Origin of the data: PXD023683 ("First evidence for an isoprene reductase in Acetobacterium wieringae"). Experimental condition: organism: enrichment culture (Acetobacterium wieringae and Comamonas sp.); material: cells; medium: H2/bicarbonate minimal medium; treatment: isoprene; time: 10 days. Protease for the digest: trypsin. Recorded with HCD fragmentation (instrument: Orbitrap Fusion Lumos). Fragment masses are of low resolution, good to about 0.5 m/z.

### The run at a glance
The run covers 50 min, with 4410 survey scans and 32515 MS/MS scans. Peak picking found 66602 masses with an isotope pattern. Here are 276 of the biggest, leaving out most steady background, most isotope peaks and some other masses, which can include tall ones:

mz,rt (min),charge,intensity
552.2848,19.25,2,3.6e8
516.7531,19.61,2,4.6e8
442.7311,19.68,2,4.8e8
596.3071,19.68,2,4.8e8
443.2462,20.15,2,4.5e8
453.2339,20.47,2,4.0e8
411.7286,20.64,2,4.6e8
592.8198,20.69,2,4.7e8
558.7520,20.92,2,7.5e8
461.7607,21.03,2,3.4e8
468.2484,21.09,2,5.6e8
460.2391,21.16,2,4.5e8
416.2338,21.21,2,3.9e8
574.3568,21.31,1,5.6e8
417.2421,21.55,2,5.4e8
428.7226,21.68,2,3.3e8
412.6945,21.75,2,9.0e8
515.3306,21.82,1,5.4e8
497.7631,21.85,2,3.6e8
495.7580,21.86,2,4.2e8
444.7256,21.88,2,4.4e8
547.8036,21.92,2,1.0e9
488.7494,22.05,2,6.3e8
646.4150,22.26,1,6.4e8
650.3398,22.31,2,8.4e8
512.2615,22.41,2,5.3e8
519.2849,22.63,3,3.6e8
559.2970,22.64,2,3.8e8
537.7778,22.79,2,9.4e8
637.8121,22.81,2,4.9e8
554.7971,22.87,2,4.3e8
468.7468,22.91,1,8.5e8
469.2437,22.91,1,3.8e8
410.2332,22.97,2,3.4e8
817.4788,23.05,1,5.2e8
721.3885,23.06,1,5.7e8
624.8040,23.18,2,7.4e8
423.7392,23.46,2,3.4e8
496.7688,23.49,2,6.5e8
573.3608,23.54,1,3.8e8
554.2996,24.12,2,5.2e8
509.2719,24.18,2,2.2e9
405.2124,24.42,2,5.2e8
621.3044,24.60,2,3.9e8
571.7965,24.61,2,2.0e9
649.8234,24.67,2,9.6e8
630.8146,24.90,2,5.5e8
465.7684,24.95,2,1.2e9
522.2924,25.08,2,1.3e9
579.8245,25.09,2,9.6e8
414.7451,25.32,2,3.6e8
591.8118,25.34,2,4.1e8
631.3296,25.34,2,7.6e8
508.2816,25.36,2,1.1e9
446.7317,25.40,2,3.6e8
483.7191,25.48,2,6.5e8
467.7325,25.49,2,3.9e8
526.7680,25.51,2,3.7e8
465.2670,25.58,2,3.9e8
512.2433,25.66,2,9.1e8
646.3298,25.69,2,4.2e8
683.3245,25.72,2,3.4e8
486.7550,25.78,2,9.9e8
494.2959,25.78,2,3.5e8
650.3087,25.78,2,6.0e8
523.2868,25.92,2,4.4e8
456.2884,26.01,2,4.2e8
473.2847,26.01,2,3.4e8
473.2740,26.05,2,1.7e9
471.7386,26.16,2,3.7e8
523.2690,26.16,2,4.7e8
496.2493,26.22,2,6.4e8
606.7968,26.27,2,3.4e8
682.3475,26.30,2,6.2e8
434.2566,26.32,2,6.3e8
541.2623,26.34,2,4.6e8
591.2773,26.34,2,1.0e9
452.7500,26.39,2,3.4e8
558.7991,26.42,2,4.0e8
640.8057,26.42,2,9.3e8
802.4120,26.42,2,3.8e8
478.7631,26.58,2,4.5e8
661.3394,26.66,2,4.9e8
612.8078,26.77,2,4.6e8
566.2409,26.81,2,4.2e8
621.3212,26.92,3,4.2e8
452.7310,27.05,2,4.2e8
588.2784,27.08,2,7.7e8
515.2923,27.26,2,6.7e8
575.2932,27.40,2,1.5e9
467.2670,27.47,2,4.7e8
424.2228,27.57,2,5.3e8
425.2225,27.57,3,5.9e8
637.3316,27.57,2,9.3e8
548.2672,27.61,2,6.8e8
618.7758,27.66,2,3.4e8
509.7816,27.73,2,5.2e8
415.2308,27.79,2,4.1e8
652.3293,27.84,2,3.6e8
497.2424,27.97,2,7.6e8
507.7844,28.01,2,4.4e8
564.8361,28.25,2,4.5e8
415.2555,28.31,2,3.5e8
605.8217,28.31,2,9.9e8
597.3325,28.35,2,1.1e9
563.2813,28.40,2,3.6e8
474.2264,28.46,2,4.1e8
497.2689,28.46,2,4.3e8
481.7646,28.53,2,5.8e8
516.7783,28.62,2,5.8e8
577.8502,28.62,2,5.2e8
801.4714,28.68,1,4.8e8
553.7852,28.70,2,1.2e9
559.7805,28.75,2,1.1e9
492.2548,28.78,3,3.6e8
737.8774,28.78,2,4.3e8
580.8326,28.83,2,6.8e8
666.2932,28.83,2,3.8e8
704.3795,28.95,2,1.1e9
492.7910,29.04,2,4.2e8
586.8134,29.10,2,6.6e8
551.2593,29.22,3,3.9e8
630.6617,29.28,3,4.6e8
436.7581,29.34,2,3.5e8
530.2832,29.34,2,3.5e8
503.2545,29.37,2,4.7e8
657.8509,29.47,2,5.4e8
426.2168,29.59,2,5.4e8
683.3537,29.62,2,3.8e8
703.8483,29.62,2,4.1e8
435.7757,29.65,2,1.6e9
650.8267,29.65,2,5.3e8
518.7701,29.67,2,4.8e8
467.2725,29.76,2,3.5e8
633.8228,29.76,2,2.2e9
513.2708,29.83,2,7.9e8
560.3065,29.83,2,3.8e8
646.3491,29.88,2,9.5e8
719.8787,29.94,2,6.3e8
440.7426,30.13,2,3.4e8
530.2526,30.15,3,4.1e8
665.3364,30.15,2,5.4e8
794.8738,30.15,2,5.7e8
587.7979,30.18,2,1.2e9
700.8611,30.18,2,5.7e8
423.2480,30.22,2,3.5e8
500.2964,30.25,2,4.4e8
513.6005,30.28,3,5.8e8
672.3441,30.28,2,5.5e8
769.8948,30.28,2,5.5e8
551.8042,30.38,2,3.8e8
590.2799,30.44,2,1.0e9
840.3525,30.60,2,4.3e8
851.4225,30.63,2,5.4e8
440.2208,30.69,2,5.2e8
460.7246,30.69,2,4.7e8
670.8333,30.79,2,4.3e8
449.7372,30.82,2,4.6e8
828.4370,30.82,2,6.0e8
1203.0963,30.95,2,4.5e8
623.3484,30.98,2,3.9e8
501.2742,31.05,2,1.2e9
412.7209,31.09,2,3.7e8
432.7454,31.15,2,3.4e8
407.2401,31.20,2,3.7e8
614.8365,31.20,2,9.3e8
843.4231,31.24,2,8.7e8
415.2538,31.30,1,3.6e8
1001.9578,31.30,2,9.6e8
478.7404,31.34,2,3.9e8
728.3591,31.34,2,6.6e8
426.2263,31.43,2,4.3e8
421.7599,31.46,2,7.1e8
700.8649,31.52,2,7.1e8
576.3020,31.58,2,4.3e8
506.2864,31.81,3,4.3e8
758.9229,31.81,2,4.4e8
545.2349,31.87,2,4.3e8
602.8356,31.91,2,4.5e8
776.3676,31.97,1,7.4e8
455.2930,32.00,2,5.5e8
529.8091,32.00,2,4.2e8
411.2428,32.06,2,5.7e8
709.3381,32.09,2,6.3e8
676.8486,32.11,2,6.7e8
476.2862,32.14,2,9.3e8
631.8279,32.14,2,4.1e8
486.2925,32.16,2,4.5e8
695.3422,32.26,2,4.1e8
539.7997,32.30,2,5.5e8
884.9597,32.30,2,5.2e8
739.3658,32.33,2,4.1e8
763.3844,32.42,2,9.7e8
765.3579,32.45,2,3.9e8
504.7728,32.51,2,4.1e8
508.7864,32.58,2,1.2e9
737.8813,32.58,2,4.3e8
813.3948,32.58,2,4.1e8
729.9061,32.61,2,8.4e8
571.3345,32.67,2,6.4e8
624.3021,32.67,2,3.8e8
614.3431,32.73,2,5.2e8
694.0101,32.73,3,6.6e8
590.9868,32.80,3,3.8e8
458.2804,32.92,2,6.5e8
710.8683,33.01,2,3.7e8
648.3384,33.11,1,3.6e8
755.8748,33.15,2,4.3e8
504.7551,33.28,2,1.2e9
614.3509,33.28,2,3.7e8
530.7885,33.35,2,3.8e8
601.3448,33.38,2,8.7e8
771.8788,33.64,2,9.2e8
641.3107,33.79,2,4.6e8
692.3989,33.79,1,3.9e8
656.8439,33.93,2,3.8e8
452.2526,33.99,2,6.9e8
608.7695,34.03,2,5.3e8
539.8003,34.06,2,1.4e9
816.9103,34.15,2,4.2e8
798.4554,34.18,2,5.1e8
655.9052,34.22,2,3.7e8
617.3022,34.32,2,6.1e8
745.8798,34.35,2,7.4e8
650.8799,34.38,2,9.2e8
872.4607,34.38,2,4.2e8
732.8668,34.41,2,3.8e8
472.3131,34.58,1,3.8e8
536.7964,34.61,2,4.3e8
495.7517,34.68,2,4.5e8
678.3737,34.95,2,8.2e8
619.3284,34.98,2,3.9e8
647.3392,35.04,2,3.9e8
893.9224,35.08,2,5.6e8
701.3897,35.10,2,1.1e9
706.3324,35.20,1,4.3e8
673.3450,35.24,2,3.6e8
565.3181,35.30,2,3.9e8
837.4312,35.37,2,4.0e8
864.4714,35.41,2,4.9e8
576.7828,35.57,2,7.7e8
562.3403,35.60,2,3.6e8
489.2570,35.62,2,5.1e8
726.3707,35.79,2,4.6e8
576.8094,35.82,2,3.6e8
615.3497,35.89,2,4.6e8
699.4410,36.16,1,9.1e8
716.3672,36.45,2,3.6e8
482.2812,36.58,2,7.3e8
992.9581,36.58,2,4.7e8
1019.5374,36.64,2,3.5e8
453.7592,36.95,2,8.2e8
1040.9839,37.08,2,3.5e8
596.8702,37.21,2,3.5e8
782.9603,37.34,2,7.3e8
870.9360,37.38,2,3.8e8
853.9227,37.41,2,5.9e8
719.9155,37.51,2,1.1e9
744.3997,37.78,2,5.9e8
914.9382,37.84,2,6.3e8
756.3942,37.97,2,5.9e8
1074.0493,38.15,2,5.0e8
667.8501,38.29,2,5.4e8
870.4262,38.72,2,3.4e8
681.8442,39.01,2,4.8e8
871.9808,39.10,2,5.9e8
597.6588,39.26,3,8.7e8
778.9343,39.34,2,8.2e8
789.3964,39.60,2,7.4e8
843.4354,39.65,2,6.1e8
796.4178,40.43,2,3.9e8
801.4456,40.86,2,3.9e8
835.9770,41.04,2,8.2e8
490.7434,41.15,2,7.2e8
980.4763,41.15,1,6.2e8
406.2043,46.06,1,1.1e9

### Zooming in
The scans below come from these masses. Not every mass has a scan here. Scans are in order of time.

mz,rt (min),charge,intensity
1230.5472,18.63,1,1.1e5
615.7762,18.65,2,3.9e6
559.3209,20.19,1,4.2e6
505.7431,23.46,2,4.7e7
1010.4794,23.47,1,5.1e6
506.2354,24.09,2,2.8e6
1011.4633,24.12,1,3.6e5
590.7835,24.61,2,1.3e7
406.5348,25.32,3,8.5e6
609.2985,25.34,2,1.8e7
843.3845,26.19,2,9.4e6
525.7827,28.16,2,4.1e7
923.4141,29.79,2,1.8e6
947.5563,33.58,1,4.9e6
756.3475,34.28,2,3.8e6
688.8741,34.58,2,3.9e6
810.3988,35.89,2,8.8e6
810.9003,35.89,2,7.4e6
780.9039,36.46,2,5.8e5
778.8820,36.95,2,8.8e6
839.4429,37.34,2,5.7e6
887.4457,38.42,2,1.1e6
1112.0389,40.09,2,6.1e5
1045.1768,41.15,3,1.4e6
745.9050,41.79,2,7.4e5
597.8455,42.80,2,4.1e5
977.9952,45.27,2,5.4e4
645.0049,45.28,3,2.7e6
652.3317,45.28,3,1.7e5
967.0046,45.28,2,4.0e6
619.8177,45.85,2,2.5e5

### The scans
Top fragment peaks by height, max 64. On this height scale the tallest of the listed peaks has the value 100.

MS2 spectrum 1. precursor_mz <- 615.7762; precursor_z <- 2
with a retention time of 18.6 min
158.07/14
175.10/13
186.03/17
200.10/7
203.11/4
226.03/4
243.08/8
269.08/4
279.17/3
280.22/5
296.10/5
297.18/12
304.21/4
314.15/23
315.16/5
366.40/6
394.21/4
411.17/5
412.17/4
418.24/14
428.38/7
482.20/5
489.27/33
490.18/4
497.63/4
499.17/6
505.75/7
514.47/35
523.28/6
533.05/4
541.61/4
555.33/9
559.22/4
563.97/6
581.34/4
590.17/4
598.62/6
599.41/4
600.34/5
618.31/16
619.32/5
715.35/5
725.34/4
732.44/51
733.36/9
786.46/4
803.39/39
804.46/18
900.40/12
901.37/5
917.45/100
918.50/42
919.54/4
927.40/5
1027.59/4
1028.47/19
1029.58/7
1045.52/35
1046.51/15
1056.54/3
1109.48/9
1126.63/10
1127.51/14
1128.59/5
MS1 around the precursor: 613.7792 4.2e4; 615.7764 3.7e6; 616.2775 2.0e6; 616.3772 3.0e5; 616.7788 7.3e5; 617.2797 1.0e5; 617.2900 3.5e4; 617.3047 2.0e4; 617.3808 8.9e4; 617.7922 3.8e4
Labelled peaks:
mz,ion
175.10,y1
304.21,y2
418.24,y3
489.27,y4
618.31,y5
732.44,y6
803.39,y7
917.45,y8
1045.52,y9
523.28,y9²⁺
186.03,b2
314.15,b3
499.17,b5
927.40,b9
1056.54,b10
600.34,y5-H2O
715.35,y6-NH3
786.46,y7-NH3
900.40,y8-NH3
514.47,y9-H2O²⁺
296.10,b3-H2O
297.18,b3-NH3
411.17,b4-NH3
482.20,b5-NH3
725.34,b7-NH3
158.07,a2 or y1-NH3
1028.47,y9-NH3 or a10
490.18,y4 13C
619.32,y5 13C
733.36,y6 13C
804.46,y7 13C
901.37,y8-NH3 13C
918.50,y8 13C
1046.51,y9 13C
Possible sequences: {"NAQNANEANER": 0.99}

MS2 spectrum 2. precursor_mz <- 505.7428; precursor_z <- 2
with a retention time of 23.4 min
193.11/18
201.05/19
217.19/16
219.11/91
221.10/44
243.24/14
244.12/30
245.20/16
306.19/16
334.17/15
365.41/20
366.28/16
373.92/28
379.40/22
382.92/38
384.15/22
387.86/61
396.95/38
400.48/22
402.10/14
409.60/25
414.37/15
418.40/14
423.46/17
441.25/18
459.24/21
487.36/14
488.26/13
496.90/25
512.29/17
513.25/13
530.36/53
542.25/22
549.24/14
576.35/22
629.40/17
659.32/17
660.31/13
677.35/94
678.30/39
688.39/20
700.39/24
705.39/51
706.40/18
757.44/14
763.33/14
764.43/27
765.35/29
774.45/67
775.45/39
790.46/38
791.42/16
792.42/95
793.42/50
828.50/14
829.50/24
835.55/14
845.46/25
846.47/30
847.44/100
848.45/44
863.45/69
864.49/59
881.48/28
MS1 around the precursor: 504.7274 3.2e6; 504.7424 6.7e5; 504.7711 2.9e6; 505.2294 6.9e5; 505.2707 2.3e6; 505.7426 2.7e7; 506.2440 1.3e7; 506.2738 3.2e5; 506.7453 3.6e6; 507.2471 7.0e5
Labelled peaks:
mz,ion
219.11,y2
549.24,y5
677.35,y6
790.46,y7
847.44,y8
221.10,b2
334.17,b3
576.35,b5
705.39,b6
792.42,b7
396.95,b7²⁺
863.45,b8
659.32,y6-H2O
688.39,b6-NH3
774.45,b7-H2O
845.46,b8-H2O
846.47,b8-NH3
193.11,a2
764.43,a7
306.19,y3 or a3
496.90,p-H2O²⁺
678.30,y6 13C
706.40,b6 13C
775.45,b7-H2O 13C
791.42,y7 13C
793.42,b7 13C
848.45,y8 13C
Possible sequences: {"YGIKNESAE": 0.99}

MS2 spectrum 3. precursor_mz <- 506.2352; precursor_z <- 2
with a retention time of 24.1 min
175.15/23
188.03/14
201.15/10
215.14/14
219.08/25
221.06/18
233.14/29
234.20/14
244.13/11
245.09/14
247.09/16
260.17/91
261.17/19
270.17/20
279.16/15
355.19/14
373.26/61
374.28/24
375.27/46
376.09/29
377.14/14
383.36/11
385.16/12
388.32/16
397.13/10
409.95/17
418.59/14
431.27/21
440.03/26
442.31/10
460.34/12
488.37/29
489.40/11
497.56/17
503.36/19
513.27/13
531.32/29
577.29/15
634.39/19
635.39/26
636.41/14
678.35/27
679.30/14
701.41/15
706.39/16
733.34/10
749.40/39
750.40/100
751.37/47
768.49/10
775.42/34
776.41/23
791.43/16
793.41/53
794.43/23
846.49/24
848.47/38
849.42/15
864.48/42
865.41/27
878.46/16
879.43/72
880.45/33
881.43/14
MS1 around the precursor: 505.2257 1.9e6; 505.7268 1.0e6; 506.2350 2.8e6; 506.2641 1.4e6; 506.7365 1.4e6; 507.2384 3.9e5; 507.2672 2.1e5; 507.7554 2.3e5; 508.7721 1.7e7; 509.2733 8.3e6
Labelled peaks:
mz,ion
219.08,y2
678.35,y6
791.43,y7
848.47,y8
221.06,b2
577.29,b5
706.39,b6
793.41,b7
864.48,b8
201.15,y2-H2O
775.42,b7-H2O
846.49,b8-H2O
497.56,p-H2O²⁺
679.30,y6 13C
794.43,b7 13C
849.42,y8 13C
865.41,b8 13C
Possible sequences: {"YGIKN(deam)ESAE": 0.99}

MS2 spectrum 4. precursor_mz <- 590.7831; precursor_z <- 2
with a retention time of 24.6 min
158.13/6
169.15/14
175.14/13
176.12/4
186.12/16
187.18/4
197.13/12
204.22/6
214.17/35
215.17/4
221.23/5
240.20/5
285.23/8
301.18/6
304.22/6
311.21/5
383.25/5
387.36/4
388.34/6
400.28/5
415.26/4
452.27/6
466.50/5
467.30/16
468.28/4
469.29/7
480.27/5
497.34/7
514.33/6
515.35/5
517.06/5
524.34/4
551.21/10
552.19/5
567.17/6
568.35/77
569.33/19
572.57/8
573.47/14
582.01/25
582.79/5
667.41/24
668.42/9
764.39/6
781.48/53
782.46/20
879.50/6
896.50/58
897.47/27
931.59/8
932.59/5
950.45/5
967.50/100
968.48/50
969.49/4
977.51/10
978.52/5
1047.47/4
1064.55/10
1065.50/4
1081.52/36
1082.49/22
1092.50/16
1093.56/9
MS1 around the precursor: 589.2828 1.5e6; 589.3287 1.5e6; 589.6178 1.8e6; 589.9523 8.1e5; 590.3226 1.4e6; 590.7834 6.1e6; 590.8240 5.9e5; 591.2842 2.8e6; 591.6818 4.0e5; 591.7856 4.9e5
Labelled peaks:
mz,ion
175.14,y1
304.22,y2
467.30,y3
568.35,y4
667.41,y5
781.48,y6
896.50,y7
967.50,y8
1081.52,y9
214.17,b2
285.23,b3
400.28,b4
514.33,b5
158.13,y1-NH3
551.21,y4-NH3
764.39,y6-NH3
879.50,y7-NH3
950.45,y8-NH3
1064.55,y9-NH3
197.13,b2-NH3
383.25,b4-NH3
497.34,b5-NH3
186.12,a2
582.01,p-H2O²⁺
468.28,y3 13C
569.33,y4 13C
668.42,y5 13C
782.46,y6 13C
897.47,y7 13C
968.48,y8 13C
1065.50,y9-NH3 13C
1082.49,y9 13C
Possible sequences: {"VNADNVTYER": 0.99}

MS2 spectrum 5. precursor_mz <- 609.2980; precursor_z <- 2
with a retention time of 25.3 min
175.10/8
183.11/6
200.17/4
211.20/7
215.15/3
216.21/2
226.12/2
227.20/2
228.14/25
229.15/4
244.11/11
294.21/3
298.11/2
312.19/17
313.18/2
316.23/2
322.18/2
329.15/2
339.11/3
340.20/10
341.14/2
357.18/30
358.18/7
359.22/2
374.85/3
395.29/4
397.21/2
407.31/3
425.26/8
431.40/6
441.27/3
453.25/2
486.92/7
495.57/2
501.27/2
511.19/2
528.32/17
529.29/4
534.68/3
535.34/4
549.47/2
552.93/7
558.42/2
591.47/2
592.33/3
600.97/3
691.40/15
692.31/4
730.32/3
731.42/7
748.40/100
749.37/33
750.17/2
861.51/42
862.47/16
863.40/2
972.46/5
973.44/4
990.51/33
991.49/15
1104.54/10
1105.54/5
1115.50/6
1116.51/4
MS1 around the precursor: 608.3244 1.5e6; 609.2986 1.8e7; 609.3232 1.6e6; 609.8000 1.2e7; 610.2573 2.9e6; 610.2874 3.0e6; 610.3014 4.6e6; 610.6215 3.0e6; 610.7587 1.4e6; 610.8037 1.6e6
Labelled peaks:
mz,ion
175.10,y1
312.19,y2
441.27,y3
528.32,y4
691.40,y5
748.40,y6
374.85,y6²⁺
861.51,y7
431.40,y7²⁺
990.51,y8
1104.54,y9
552.93,y9²⁺
228.14,b2
357.18,b3
294.21,y2-H2O
511.19,y4-NH3
730.32,y6-H2O
731.42,y6-NH3
972.46,y8-H2O
211.20,b2-NH3
339.11,b3-H2O
340.20,b3-NH3
453.25,b4-NH3
200.17,a2
329.15,a3
358.18,b3 13C
529.29,y4 13C
692.31,y5 13C
749.37,y6 13C
862.47,y7 13C
991.49,y8 13C
1105.54,y9 13C
Possible sequences: {"LNELGYSEHR": 0.99}

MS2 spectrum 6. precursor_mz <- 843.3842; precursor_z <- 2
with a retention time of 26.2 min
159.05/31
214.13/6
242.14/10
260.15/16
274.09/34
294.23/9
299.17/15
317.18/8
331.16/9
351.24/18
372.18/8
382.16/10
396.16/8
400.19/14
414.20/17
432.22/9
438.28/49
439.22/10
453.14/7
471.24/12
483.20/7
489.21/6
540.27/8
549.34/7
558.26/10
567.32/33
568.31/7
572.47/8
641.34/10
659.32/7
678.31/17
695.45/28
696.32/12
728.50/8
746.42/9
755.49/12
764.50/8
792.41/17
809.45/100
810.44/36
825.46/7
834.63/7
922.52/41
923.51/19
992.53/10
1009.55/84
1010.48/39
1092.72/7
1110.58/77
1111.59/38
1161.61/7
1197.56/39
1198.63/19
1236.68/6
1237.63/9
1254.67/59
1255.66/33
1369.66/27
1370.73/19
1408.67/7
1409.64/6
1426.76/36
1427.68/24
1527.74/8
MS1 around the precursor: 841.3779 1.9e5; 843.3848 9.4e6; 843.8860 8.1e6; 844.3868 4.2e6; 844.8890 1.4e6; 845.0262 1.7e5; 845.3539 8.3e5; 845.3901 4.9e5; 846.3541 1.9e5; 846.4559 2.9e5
Labelled peaks:
mz,ion
294.23,y2
351.24,y3
438.28,y4
567.32,y5
695.45,y6
809.45,y7
922.52,y8
1009.55,y9
1110.58,y10
1197.56,y11
1254.67,y12
1369.66,y13
1426.76,y14
1527.74,y15
159.05,b2
260.15,b3
317.18,b4
432.22,b5
489.21,b6
549.34,y5-H2O
678.31,y6-NH3
792.41,y7-NH3
992.53,y9-NH3
1092.72,y10-H2O
1236.68,y12-H2O
1237.63,y12-NH3
1408.67,y14-H2O
755.49,y15-H2O²⁺
242.14,b3-H2O
299.17,b4-H2O
414.20,b5-H2O
471.24,b6-H2O
558.26,b7-H2O
659.32,b8-H2O
746.42,b9-H2O
834.63,p-H2O²⁺
439.22,y4 13C
568.31,y5 13C
696.32,y6 13C
810.44,y7 13C
923.51,y8 13C
1010.48,y9 13C
1111.59,y10 13C
1198.63,y11 13C
1255.66,y12 13C
1370.73,y13 13C
1427.68,y14 13C
Possible sequences: {"SATGDGSTSINQESGFK": 0.99}

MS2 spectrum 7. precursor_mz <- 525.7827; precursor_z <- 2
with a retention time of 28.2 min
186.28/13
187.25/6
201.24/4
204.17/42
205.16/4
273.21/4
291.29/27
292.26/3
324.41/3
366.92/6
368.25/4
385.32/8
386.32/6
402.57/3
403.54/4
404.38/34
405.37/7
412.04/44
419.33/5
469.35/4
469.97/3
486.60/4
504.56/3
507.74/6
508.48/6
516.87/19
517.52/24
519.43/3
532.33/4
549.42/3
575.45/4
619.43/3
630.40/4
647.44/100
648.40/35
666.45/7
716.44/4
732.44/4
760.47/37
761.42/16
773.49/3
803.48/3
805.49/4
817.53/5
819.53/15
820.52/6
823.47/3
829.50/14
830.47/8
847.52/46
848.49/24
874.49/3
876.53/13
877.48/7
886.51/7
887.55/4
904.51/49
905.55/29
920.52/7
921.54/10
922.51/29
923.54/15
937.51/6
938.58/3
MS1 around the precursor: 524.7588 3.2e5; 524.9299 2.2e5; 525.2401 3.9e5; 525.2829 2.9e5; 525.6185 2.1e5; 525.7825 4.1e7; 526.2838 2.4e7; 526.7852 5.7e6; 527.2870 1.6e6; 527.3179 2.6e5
Labelled peaks:
mz,ion
204.17,y2
291.29,y3
404.38,y4
519.43,y5
666.45,y6
412.04,y7²⁺
937.51,y8
469.35,y8²⁺
385.32,b3
532.33,b4
647.44,b5
760.47,b6
847.52,b7
904.51,b8
186.28,y2-H2O
273.21,y3-H2O
805.49,y7-NH3
920.52,y8-NH3
368.25,b3-NH3
630.40,b5-NH3
829.50,b7-H2O
886.51,b8-H2O
201.24,a2
619.43,a5
819.53,a7
876.53,a8
516.87,p-H2O²⁺
405.37,y4 13C
648.40,b5 13C
761.42,b6 13C
848.49,b7 13C
905.55,b8 13C
938.58,y8 13C
Possible sequences: {"LDRFDLSGK": 0.99}

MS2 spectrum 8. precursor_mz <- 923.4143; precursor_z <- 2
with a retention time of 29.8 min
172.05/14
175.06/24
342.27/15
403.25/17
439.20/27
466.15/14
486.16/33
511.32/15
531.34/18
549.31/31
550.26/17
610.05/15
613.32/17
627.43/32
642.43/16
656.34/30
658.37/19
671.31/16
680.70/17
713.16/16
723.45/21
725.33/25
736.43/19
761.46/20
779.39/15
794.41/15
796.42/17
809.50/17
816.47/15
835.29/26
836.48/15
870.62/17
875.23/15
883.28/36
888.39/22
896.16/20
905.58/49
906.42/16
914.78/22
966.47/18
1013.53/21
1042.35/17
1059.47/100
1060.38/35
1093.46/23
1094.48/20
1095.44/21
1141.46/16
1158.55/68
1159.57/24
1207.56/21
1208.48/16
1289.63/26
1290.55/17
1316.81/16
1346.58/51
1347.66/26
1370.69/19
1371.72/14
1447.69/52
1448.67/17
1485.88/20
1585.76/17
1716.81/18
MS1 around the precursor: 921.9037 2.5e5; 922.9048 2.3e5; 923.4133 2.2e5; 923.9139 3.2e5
Labelled peaks:
mz,ion
175.06,y1
439.20,y3
725.33,y6
888.39,y7
1059.47,y9
1158.55,y10
1289.63,y11
1346.58,y12
1447.69,y13
172.05,b2
1141.46,y10-NH3
671.31,b7-NH3
1207.56,a12
1060.38,y9 13C
1159.57,y10 13C
1290.55,y11 13C
1347.66,y12 13C
1448.67,y13 13C
Possible sequences: {"GNLNTGMVGNYNGDYTR": 0.99}

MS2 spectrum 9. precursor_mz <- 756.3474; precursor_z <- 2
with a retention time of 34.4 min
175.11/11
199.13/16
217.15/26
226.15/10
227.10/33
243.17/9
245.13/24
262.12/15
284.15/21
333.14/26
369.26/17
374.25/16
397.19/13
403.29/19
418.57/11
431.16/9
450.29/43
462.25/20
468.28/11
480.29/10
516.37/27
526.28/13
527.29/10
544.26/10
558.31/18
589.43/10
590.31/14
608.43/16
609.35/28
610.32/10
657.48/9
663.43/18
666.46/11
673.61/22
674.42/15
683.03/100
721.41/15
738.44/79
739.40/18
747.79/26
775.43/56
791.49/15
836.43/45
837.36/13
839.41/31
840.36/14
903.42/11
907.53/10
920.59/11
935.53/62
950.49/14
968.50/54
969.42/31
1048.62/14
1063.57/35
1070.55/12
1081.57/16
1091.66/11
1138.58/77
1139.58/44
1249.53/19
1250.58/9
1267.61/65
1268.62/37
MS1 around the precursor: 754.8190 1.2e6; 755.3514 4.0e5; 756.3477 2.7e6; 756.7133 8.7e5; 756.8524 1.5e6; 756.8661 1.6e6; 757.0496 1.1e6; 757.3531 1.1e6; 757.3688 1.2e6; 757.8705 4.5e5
Labelled peaks:
mz,ion
262.12,y2
333.14,y3
462.25,y4
609.35,y5
738.44,y6
839.41,y7
968.50,y8
1081.57,y9
1138.58,y10
1267.61,y11
683.03,y12²⁺
245.13,b2
374.25,b3
431.16,b4
544.26,b5
903.42,b8
950.49,y8-H2O
227.10,b2-H2O
526.28,b5-H2O
217.15,a2
403.29,a4
516.37,a5
610.32,y5 13C
739.40,y6 13C
840.36,y7 13C
969.42,y8 13C
1139.58,y10 13C
1268.62,y11 13C
Possible sequences: {"FPEGIETEFEADK": 0.99}

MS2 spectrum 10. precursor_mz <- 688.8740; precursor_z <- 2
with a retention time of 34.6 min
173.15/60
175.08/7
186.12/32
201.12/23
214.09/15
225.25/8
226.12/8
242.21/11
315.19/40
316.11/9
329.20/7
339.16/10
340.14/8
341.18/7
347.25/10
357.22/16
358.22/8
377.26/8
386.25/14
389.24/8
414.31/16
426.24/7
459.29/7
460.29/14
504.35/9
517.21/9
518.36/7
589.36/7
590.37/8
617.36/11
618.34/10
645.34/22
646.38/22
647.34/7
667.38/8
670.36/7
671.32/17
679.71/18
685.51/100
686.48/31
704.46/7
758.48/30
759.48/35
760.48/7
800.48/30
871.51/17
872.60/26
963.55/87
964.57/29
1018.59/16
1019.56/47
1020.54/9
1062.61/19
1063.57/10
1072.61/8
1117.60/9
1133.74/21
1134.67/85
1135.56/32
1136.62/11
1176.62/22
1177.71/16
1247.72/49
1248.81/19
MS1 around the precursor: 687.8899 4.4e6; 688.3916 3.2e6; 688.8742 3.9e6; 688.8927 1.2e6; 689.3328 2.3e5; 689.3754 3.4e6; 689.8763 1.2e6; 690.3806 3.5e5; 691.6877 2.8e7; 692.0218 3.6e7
Labelled peaks:
mz,ion
347.25,y3
460.29,y4
685.51,y6
800.48,y7
963.55,y8
1062.61,y9
1176.62,y10
645.34,y11²⁺
201.12,b2
315.19,b3
414.31,b4
1117.60,b10
242.21,y2-H2O
329.20,y3-H2O
667.38,y6-H2O
173.15,a2
386.25,a4
679.71,p-H2O²⁺
686.48,y6 13C
964.57,y8 13C
1063.57,y9 13C
1177.71,y10 13C
Possible sequences: {"SINVYDPQLSLK": 0.99}

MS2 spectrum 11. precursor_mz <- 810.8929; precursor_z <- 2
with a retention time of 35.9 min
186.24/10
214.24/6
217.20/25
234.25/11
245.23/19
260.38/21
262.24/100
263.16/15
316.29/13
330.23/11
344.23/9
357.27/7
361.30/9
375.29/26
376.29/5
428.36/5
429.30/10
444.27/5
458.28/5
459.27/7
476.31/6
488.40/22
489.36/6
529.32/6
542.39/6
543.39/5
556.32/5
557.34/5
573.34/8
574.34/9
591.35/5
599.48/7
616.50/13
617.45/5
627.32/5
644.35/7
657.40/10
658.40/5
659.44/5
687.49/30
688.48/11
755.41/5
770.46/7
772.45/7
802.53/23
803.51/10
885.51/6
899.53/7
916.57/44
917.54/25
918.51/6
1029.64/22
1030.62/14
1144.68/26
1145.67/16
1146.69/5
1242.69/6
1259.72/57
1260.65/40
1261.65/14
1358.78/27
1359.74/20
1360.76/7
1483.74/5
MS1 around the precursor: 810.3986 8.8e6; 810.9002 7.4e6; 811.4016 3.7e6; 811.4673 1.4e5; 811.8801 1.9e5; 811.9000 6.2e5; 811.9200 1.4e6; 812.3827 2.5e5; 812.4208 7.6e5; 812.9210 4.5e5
Labelled peaks:
mz,ion
260.38,y2
375.29,y3
488.40,y4
616.50,y5
687.49,y6
802.53,y7
917.54,y8
1030.62,y9
1145.67,y10
1260.65,y11
1359.74,y12
262.24,b2
361.30,b3
476.31,b4
591.35,b5
357.27,y3-H2O
599.48,y5-NH3
899.53,y8-H2O
1242.69,y11-H2O
245.23,b2-NH3
344.23,b3-NH3
458.28,b4-H2O
574.34,b5-NH3
916.57,b8-H2O
234.25,a2
376.29,y3 13C
489.36,y4 13C
617.45,y5 13C
688.48,y6 13C
803.51,y7 13C
918.51,y8 13C
1146.69,y10 13C
1261.65,y11 13C
1360.76,y12 13C
Possible sequences: {"FNVDDLN(deam)DAQIDLK": 0.90}

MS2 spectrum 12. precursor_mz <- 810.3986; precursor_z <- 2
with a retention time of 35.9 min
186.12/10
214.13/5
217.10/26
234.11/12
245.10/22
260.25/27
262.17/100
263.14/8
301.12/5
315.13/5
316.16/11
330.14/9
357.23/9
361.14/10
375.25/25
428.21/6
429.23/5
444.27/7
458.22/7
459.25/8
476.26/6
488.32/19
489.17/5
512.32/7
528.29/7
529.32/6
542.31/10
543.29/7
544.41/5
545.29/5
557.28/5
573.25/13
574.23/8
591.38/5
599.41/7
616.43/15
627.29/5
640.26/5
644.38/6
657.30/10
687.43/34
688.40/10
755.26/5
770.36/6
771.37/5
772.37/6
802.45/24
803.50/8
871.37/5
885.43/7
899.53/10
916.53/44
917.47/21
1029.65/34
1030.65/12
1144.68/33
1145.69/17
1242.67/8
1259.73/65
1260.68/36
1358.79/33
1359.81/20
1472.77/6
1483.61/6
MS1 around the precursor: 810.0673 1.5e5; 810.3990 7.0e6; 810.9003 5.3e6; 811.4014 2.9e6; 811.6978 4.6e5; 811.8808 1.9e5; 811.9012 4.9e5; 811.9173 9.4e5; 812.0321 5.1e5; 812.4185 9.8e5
Compared with scan 11, this peptide measures about 0.99 Da lighter. The peaks in common include scan 11's b4, b5, y2, y3, y4, y5, y6 and y7.
Labelled peaks:
mz,ion
260.25,y2
375.25,y3
488.32,y4
616.43,y5
687.43,y6
802.45,y7
916.53,y8
1029.65,y9
1144.68,y10
1259.73,y11
1358.79,y12
1472.77,y13
262.17,b2
361.14,b3
476.26,b4
591.38,b5
357.23,y3-H2O
599.41,y5-NH3
899.53,y8-NH3
1242.67,y11-NH3
245.10,b2-NH3
458.22,b4-H2O
459.25,b4-NH3
573.25,b5-H2O
234.11,a2
489.17,y4 13C
688.40,y6 13C
803.50,y7 13C
917.47,y8 13C
1030.65,y9 13C
1145.69,y10 13C
1260.68,y11 13C
1359.81,y12 13C
Possible sequences: {"FNVDDLNDAQIDLK": 0.99}

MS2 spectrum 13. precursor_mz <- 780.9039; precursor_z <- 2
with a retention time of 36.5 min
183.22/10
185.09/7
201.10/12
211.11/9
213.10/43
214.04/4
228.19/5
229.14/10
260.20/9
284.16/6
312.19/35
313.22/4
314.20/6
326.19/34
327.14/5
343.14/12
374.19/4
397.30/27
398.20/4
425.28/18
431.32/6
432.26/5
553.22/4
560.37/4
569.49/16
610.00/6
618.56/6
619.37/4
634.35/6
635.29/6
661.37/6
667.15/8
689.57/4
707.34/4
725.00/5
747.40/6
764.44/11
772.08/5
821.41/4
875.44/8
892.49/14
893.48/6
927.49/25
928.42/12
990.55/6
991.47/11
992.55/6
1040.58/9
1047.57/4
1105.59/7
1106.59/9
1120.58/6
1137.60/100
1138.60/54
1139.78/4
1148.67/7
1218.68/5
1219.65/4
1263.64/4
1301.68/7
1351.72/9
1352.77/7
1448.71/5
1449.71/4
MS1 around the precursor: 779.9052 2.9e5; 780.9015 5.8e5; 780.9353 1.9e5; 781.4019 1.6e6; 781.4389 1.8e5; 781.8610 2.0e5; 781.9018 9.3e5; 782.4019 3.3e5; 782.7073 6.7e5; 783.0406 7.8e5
Labelled peaks:
mz,ion
260.20,y2
432.26,y4
634.35,y6
747.40,y7
374.19,y7²⁺
875.44,y8
990.55,y9
1105.59,y10
1218.68,y11
610.00,y11²⁺
229.14,b2
343.14,b3
927.49,b8
1301.68,b12
211.11,b2-H2O
326.19,b3-NH3
553.22,b5-H2O
201.10,a2
772.08,p-H2O²⁺
928.42,b8 13C
1219.65,y11 13C
Possible sequences: {"DLNLDDKICVGDLK": 0.99}

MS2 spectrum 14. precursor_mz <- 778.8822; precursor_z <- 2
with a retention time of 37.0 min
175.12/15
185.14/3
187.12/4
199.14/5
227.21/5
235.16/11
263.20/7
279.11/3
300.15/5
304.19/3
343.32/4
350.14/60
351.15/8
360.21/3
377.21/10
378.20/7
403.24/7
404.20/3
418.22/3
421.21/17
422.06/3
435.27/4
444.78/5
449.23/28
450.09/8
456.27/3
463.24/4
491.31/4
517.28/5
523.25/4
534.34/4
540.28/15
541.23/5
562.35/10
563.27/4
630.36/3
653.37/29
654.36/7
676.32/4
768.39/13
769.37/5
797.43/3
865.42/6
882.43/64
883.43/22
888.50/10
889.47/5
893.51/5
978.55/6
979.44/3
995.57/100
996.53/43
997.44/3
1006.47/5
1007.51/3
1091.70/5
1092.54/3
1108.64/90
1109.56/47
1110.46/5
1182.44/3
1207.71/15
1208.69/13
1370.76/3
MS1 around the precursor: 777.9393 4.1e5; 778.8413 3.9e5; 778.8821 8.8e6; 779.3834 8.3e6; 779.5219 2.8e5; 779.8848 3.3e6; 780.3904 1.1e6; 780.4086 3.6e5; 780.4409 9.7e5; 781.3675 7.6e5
Labelled peaks:
mz,ion
175.12,y1
377.21,y3
540.28,y4
653.37,y5
768.39,y6
882.43,y7
995.57,y8
1108.64,y9
1207.71,y10
1370.76,y11
187.12,b2
350.14,b3
449.23,b4
562.35,b5
360.21,y3-NH3
523.25,y4-NH3
865.42,y7-NH3
978.55,y8-NH3
421.21,a4
534.34,a5
351.15,b3 13C
450.09,b4 13C
541.23,y4 13C
563.27,b5 13C
654.36,y5 13C
769.37,y6 13C
883.43,y7 13C
979.44,y8-NH3 13C
996.53,y8 13C
1109.56,y9 13C
1208.69,y10 13C
Possible sequences: {"ADYVILNDIYSDR": 0.99}

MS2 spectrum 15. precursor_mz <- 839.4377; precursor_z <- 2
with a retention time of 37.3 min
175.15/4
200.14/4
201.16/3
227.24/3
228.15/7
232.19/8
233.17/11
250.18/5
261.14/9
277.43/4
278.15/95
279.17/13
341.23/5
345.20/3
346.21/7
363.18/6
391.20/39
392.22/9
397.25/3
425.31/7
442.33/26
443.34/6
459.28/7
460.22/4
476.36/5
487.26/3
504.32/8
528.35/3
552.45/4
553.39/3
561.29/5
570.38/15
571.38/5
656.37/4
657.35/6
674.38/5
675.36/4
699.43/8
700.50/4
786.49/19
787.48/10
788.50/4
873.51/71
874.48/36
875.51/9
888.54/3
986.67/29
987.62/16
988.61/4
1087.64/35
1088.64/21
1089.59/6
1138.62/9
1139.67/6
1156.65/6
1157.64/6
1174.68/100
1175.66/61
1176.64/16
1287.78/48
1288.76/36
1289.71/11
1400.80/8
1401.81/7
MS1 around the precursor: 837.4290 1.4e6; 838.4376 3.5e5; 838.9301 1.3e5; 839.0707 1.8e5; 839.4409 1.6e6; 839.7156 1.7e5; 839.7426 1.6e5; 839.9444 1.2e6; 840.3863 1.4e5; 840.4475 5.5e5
Labelled peaks:
mz,ion
175.15,y1
232.19,y2
345.20,y3
442.33,y4
570.38,y5
699.43,y6
786.49,y7
873.51,y8
986.67,y9
1087.64,y10
1174.68,y11
1287.78,y12
1400.80,y13
278.15,b2
391.20,b3
504.32,b4
425.31,y4-NH3
552.45,y5-H2O
1156.65,y11-H2O
261.14,b2-NH3
487.26,b4-NH3
674.38,b6-H2O
250.18,a2
363.18,a3
476.36,a4
392.22,b3 13C
443.34,y4 13C
571.38,y5 13C
700.50,y6 13C
874.48,y8 13C
987.62,y9 13C
1088.64,y10 13C
1175.66,y11 13C
1288.76,y12 13C
1401.81,y13 13C
Possible sequences: {"YNILSTISSEQPIGR": 0.90}

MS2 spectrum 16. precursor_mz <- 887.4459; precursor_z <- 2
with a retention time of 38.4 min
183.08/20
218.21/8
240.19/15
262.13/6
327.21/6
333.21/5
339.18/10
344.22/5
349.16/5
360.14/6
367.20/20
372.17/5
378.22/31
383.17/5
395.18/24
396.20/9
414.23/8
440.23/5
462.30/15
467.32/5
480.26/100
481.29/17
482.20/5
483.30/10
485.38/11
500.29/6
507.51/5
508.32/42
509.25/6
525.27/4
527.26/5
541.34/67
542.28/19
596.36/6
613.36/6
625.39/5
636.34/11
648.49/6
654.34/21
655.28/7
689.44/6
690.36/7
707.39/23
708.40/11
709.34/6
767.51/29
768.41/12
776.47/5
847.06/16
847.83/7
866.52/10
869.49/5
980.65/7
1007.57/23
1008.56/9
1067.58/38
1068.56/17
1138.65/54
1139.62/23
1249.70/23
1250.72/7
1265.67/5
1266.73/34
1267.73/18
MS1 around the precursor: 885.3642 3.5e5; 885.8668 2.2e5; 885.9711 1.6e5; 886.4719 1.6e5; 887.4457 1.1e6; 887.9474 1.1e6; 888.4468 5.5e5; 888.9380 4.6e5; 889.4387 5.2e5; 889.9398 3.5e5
Labelled peaks:
mz,ion
218.21,y2
378.22,y3
541.34,y4
654.34,y5
767.51,y6
866.52,y7
980.65,y8
1067.58,y9
1138.65,y10
1266.73,y11
395.18,b4
508.32,b5
636.34,b6
707.39,b7
1007.57,b10
360.14,y3-H2O
1249.70,y11-NH3
689.44,b7-H2O
690.36,b7-NH3
776.47,b8-H2O
367.20,a4
480.26,a5
396.20,b4 13C
509.25,b5 13C
542.28,y4 13C
655.28,y5 13C
708.40,b7 13C
768.41,y6 13C
1008.56,b10 13C
1068.56,y9 13C
1139.62,y10 13C
1250.72,y11-NH3 13C
1267.73,y11 13C
Possible sequences: {"(pyro)-QEGPIQASNVLIYC(cam)AK": 0.99}

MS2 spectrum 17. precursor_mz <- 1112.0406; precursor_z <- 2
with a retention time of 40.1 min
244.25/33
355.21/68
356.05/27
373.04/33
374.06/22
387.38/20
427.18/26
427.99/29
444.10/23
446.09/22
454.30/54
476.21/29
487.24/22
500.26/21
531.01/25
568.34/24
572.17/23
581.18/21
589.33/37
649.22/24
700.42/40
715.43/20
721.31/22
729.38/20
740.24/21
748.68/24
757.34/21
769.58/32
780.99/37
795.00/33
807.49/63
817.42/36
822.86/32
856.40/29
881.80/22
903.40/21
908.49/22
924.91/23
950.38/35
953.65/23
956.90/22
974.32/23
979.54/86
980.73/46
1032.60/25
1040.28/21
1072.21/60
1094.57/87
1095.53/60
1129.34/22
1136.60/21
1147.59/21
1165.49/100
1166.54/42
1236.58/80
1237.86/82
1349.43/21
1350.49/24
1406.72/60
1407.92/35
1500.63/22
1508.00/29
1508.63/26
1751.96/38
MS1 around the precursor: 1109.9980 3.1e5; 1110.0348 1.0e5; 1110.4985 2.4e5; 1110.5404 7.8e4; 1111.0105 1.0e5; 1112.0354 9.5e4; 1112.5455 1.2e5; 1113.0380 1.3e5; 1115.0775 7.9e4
Labelled peaks:
mz,ion
476.21,y4
589.33,y5
807.49,y7
908.49,y8
979.54,y9
1094.57,y10
1165.49,y11
1236.58,y12
1406.72,y14
1751.96,y17
373.04,b4
817.42,b8
1147.59,y11-H2O
355.21,b4-H2O
454.30,b5-H2O
856.40,b9-H2O
244.25,a3
980.73,y9 13C
1095.53,y10 13C
1166.54,y11 13C
1407.92,y14 13C
Possible sequences: {"DGVTVDETGIAAN(deam)ATSMLESLK": 0.98}

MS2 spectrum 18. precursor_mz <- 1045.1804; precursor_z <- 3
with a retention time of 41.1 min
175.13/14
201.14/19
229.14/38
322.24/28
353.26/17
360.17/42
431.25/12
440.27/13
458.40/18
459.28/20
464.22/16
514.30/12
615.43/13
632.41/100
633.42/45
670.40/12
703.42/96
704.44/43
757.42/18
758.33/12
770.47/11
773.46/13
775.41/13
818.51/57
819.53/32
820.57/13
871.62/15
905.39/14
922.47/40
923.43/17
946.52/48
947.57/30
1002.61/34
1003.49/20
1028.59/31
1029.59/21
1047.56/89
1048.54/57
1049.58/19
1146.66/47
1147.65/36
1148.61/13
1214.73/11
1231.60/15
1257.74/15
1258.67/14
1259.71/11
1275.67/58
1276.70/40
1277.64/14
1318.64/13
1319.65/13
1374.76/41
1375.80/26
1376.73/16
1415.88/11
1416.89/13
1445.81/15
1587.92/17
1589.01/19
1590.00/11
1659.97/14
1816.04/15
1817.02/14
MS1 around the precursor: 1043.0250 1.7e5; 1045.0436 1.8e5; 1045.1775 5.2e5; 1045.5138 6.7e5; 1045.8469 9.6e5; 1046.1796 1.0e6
Labelled peaks:
mz,ion
175.13,y1
322.24,y2
632.41,y5
703.42,y6
818.51,y7
946.52,y8
1047.56,y9
1146.66,y10
1275.67,y11
1374.76,y12
1445.81,y13
1816.04,y17
229.14,b2
360.17,b3
459.28,b4
775.41,b7
922.47,b8
1231.60,b11
1318.64,b12
1587.92,b15
615.43,y5-NH3
1257.74,y11-H2O
757.42,b7-H2O
905.39,b8-NH3
871.62,b17-H2O²⁺
201.14,a2
431.25,a4
633.42,y5 13C
704.44,y6 13C
819.53,y7 13C
923.43,b8 13C
947.57,y8 13C
1048.54,y9 13C
1147.65,y10 13C
1276.70,y11 13C
1319.65,b12 13C
1375.80,y12 13C
1589.01,b15 13C
1817.02,y17 13C
Possible sequences: {"DIMVSDNM(ox)PVLSPTATAVEVTQDAPNVFR": 0.99}

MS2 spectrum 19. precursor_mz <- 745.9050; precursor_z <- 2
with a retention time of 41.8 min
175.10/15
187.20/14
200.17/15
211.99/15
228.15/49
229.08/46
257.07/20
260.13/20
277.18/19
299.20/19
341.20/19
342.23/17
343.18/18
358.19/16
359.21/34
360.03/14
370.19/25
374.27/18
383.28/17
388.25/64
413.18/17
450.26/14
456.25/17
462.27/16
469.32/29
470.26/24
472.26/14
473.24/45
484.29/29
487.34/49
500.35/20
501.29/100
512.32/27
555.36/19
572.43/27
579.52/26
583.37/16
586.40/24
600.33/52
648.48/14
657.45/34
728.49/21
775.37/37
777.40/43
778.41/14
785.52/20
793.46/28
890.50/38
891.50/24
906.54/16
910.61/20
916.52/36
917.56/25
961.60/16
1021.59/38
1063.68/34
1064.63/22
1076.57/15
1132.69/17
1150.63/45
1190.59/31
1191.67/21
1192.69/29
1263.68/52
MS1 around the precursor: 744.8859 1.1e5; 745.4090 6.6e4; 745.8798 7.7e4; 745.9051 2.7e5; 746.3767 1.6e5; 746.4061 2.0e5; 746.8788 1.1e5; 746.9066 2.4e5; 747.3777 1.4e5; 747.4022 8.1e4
Labelled peaks:
mz,ion
260.13,y2
374.27,y3
487.34,y4
586.40,y5
657.45,y6
785.52,y7
916.52,y8
1063.68,y9
1192.69,y10
1263.68,y11
228.15,b2
299.20,b3
469.32,y4-H2O
200.17,a2
917.56,y8 13C
1064.63,y9 13C
Possible sequences: {"LNAEFMQAVLNLK": 0.99}

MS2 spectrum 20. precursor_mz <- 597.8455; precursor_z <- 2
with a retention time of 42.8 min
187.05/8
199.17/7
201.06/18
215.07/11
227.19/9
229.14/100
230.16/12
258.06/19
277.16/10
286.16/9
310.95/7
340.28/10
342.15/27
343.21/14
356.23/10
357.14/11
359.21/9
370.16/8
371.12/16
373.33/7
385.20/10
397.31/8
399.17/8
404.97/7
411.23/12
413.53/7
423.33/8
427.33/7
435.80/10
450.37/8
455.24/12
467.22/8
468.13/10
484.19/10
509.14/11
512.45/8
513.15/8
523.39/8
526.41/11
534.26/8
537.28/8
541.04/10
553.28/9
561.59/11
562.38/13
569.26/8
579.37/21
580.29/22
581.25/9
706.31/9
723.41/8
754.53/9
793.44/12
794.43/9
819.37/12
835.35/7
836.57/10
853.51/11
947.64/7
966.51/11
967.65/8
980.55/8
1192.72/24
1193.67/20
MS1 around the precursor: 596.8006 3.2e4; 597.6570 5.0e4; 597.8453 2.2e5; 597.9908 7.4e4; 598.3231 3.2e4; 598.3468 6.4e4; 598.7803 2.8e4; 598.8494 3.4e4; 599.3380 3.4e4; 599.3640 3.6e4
Labelled peaks:
mz,ion
229.14,y2
512.45,y5
853.51,y8
569.26,b5
835.35,b8-H2O
201.06,a2
427.33,a4
342.15,b3 or y3
455.24,b4 or y4
723.41,y7-NH3 or b7-NH3
966.51,b9 or y9
Possible sequences: {"NNLINNGILPL": 0.99}

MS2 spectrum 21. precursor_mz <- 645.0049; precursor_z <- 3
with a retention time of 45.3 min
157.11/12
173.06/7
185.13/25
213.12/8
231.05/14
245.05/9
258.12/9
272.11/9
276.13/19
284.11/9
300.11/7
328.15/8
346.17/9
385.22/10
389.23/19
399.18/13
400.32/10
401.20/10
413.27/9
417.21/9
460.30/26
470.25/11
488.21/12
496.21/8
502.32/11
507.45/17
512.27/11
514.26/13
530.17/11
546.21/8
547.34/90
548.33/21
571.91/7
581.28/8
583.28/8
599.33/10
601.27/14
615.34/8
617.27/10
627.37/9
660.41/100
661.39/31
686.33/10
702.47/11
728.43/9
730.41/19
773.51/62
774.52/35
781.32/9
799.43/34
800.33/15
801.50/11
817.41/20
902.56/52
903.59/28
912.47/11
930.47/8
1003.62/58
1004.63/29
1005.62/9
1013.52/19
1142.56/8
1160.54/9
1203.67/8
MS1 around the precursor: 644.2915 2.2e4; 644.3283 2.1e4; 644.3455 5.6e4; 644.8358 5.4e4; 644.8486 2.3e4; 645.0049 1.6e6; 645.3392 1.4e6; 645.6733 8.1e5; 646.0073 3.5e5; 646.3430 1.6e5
Labelled peaks:
mz,ion
276.13,y2
389.23,y3
460.30,y4
547.34,y5
660.41,y6
773.51,y7
902.56,y8
1003.62,y9
1203.67,y11
702.47,y13²⁺
185.13,b2
300.11,b3
530.17,b5
601.27,b6
730.41,b7
930.47,b9
1160.54,b11
258.12,y2-H2O
512.27,b5-H2O
583.28,b6-H2O
799.43,b8-H2O
912.47,b9-H2O
1013.52,b10-H2O
507.45,b10-H2O²⁺
1142.56,b11-H2O
571.91,b11-H2O²⁺
728.43,b14-H2O²⁺
157.11,a2
272.11,a3
502.32,y9²⁺ or a5
817.41,b8 or y15²⁺
548.33,y5 13C
661.39,y6 13C
774.52,y7 13C
800.33,b8-H2O 13C
903.59,y8 13C
1004.63,y9 13C
Possible sequences: {"IADETAESLTEILSAIEK": 0.99}

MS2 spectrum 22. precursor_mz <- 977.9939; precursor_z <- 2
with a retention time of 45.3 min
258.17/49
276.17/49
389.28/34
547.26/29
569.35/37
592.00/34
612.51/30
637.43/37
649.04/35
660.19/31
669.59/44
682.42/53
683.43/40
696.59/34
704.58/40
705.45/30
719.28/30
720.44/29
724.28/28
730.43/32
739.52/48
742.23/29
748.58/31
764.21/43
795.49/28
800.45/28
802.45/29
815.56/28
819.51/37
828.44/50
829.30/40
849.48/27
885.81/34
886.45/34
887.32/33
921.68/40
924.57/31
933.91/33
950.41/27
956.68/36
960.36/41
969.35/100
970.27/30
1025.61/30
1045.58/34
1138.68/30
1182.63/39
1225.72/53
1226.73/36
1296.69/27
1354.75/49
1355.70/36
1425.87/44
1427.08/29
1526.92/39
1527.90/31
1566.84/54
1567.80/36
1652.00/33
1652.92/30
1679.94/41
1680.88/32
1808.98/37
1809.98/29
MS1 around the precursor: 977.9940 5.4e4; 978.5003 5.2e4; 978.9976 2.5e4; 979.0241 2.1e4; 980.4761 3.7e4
Against scan 21, the neutral mass is about 21.98 Da heavier. Shared peaks include that scan's b7, y2, y3 and y5. Shifted by that mass: that scan's b11 to 1182.63, y8 to 924.57, y9 to 1025.61, y11 to 1225.72.
Labelled peaks:
mz,ion
276.17,y2
389.28,y3
547.26,y5
924.57,y8
1025.61,y9
1138.68,y10
1225.72,y11
1354.75,y12
1425.87,y13
1526.92,y14
764.21,y14²⁺
828.44,y15²⁺
921.68,y17²⁺
730.43,b7
1182.63,b11
1566.84,b15
1679.94,b16
1808.98,b17
800.45,b8-NH3
969.35,p-H2O²⁺
1226.73,y11 13C
1355.70,y12 13C
1527.90,y14 13C
1567.80,b15 13C
1680.88,b16 13C
1809.98,b17 13C
Possible sequences: {"IADETAESLTEILSAIEK with a sodium ion in place of a proton (+21.982 Da); the site is not settled": 0.90}

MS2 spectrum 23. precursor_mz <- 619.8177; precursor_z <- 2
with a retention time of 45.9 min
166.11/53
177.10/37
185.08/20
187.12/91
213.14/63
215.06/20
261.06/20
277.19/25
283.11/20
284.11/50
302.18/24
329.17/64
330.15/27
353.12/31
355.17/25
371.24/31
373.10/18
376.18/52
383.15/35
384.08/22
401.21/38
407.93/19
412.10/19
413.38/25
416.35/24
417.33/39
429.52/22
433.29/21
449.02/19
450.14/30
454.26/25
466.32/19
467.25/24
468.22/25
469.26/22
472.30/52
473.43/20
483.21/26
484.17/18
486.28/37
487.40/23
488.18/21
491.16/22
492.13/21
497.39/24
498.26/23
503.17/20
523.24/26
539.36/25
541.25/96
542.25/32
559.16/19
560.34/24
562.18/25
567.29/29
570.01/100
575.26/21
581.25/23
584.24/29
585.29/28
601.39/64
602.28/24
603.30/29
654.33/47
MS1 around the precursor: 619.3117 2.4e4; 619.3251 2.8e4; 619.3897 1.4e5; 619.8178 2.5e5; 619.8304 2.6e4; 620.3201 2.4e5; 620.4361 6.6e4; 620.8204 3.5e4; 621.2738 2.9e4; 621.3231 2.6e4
Labelled peaks:
mz,ion
166.11,y1
329.17,y2
541.25,y4
654.33,y5
215.06,b2
302.18,b3
401.21,b4
472.30,b5
523.24,y4-H2O
284.11,b3-H2O
454.26,b5-H2O
567.29,b6-H2O
187.12,a2
473.43,b5 13C
542.25,y4 13C
Possible sequences: {"DVSVALLPDYF": 0.98}

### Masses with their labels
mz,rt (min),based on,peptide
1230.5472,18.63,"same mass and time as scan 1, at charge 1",NAQNANEANER
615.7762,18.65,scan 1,NAQNANEANER
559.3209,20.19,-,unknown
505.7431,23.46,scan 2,YGIKNESAE
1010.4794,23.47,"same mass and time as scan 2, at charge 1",YGIKNESAE
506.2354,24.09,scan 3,YGIKN(deam)ESAE
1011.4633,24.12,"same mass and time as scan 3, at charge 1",YGIKN(deam)ESAE
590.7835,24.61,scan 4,VNADNVTYER
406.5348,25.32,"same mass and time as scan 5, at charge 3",LNELGYSEHR
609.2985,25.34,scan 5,LNELGYSEHR
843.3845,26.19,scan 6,SATGDGSTSINQESGFK
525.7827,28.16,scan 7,LDRFDLSGK
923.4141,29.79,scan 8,GNLNTGMVGNYNGDYTR
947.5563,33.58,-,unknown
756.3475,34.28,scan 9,FPEGIETEFEADK
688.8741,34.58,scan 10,SINVYDPQLSLK
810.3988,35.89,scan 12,FNVDDLNDAQIDLK
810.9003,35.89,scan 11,FNVDDLN(deam)DAQIDLK
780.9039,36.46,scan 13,DLNLDDKICVGDLK
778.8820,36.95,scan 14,ADYVILNDIYSDR
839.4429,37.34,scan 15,YNILSTISSEQPIGR
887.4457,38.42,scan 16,(pyro)-QEGPIQASNVLIYC(cam)AK
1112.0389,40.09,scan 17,DGVTVDETGIAAN(deam)ATSMLESLK
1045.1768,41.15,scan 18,DIMVSDNM(ox)PVLSPTATAVEVTQDAPNVFR
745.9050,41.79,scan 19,LNAEFMQAVLNLK
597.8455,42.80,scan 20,NNLINNGILPL
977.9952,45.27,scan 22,IADETAESLTEILSAIEK with a sodium ion in place of a proton (+21.982 Da) (unlocalised)
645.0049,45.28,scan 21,IADETAESLTEILSAIEK
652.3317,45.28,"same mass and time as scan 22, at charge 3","IADETAESLTEILSAIEK and a sodium ion in place of a proton (+21.982 Da), position not fixed by the fragments"
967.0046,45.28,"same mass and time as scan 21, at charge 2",IADETAESLTEILSAIEK
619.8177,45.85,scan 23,DVSVALLPDYF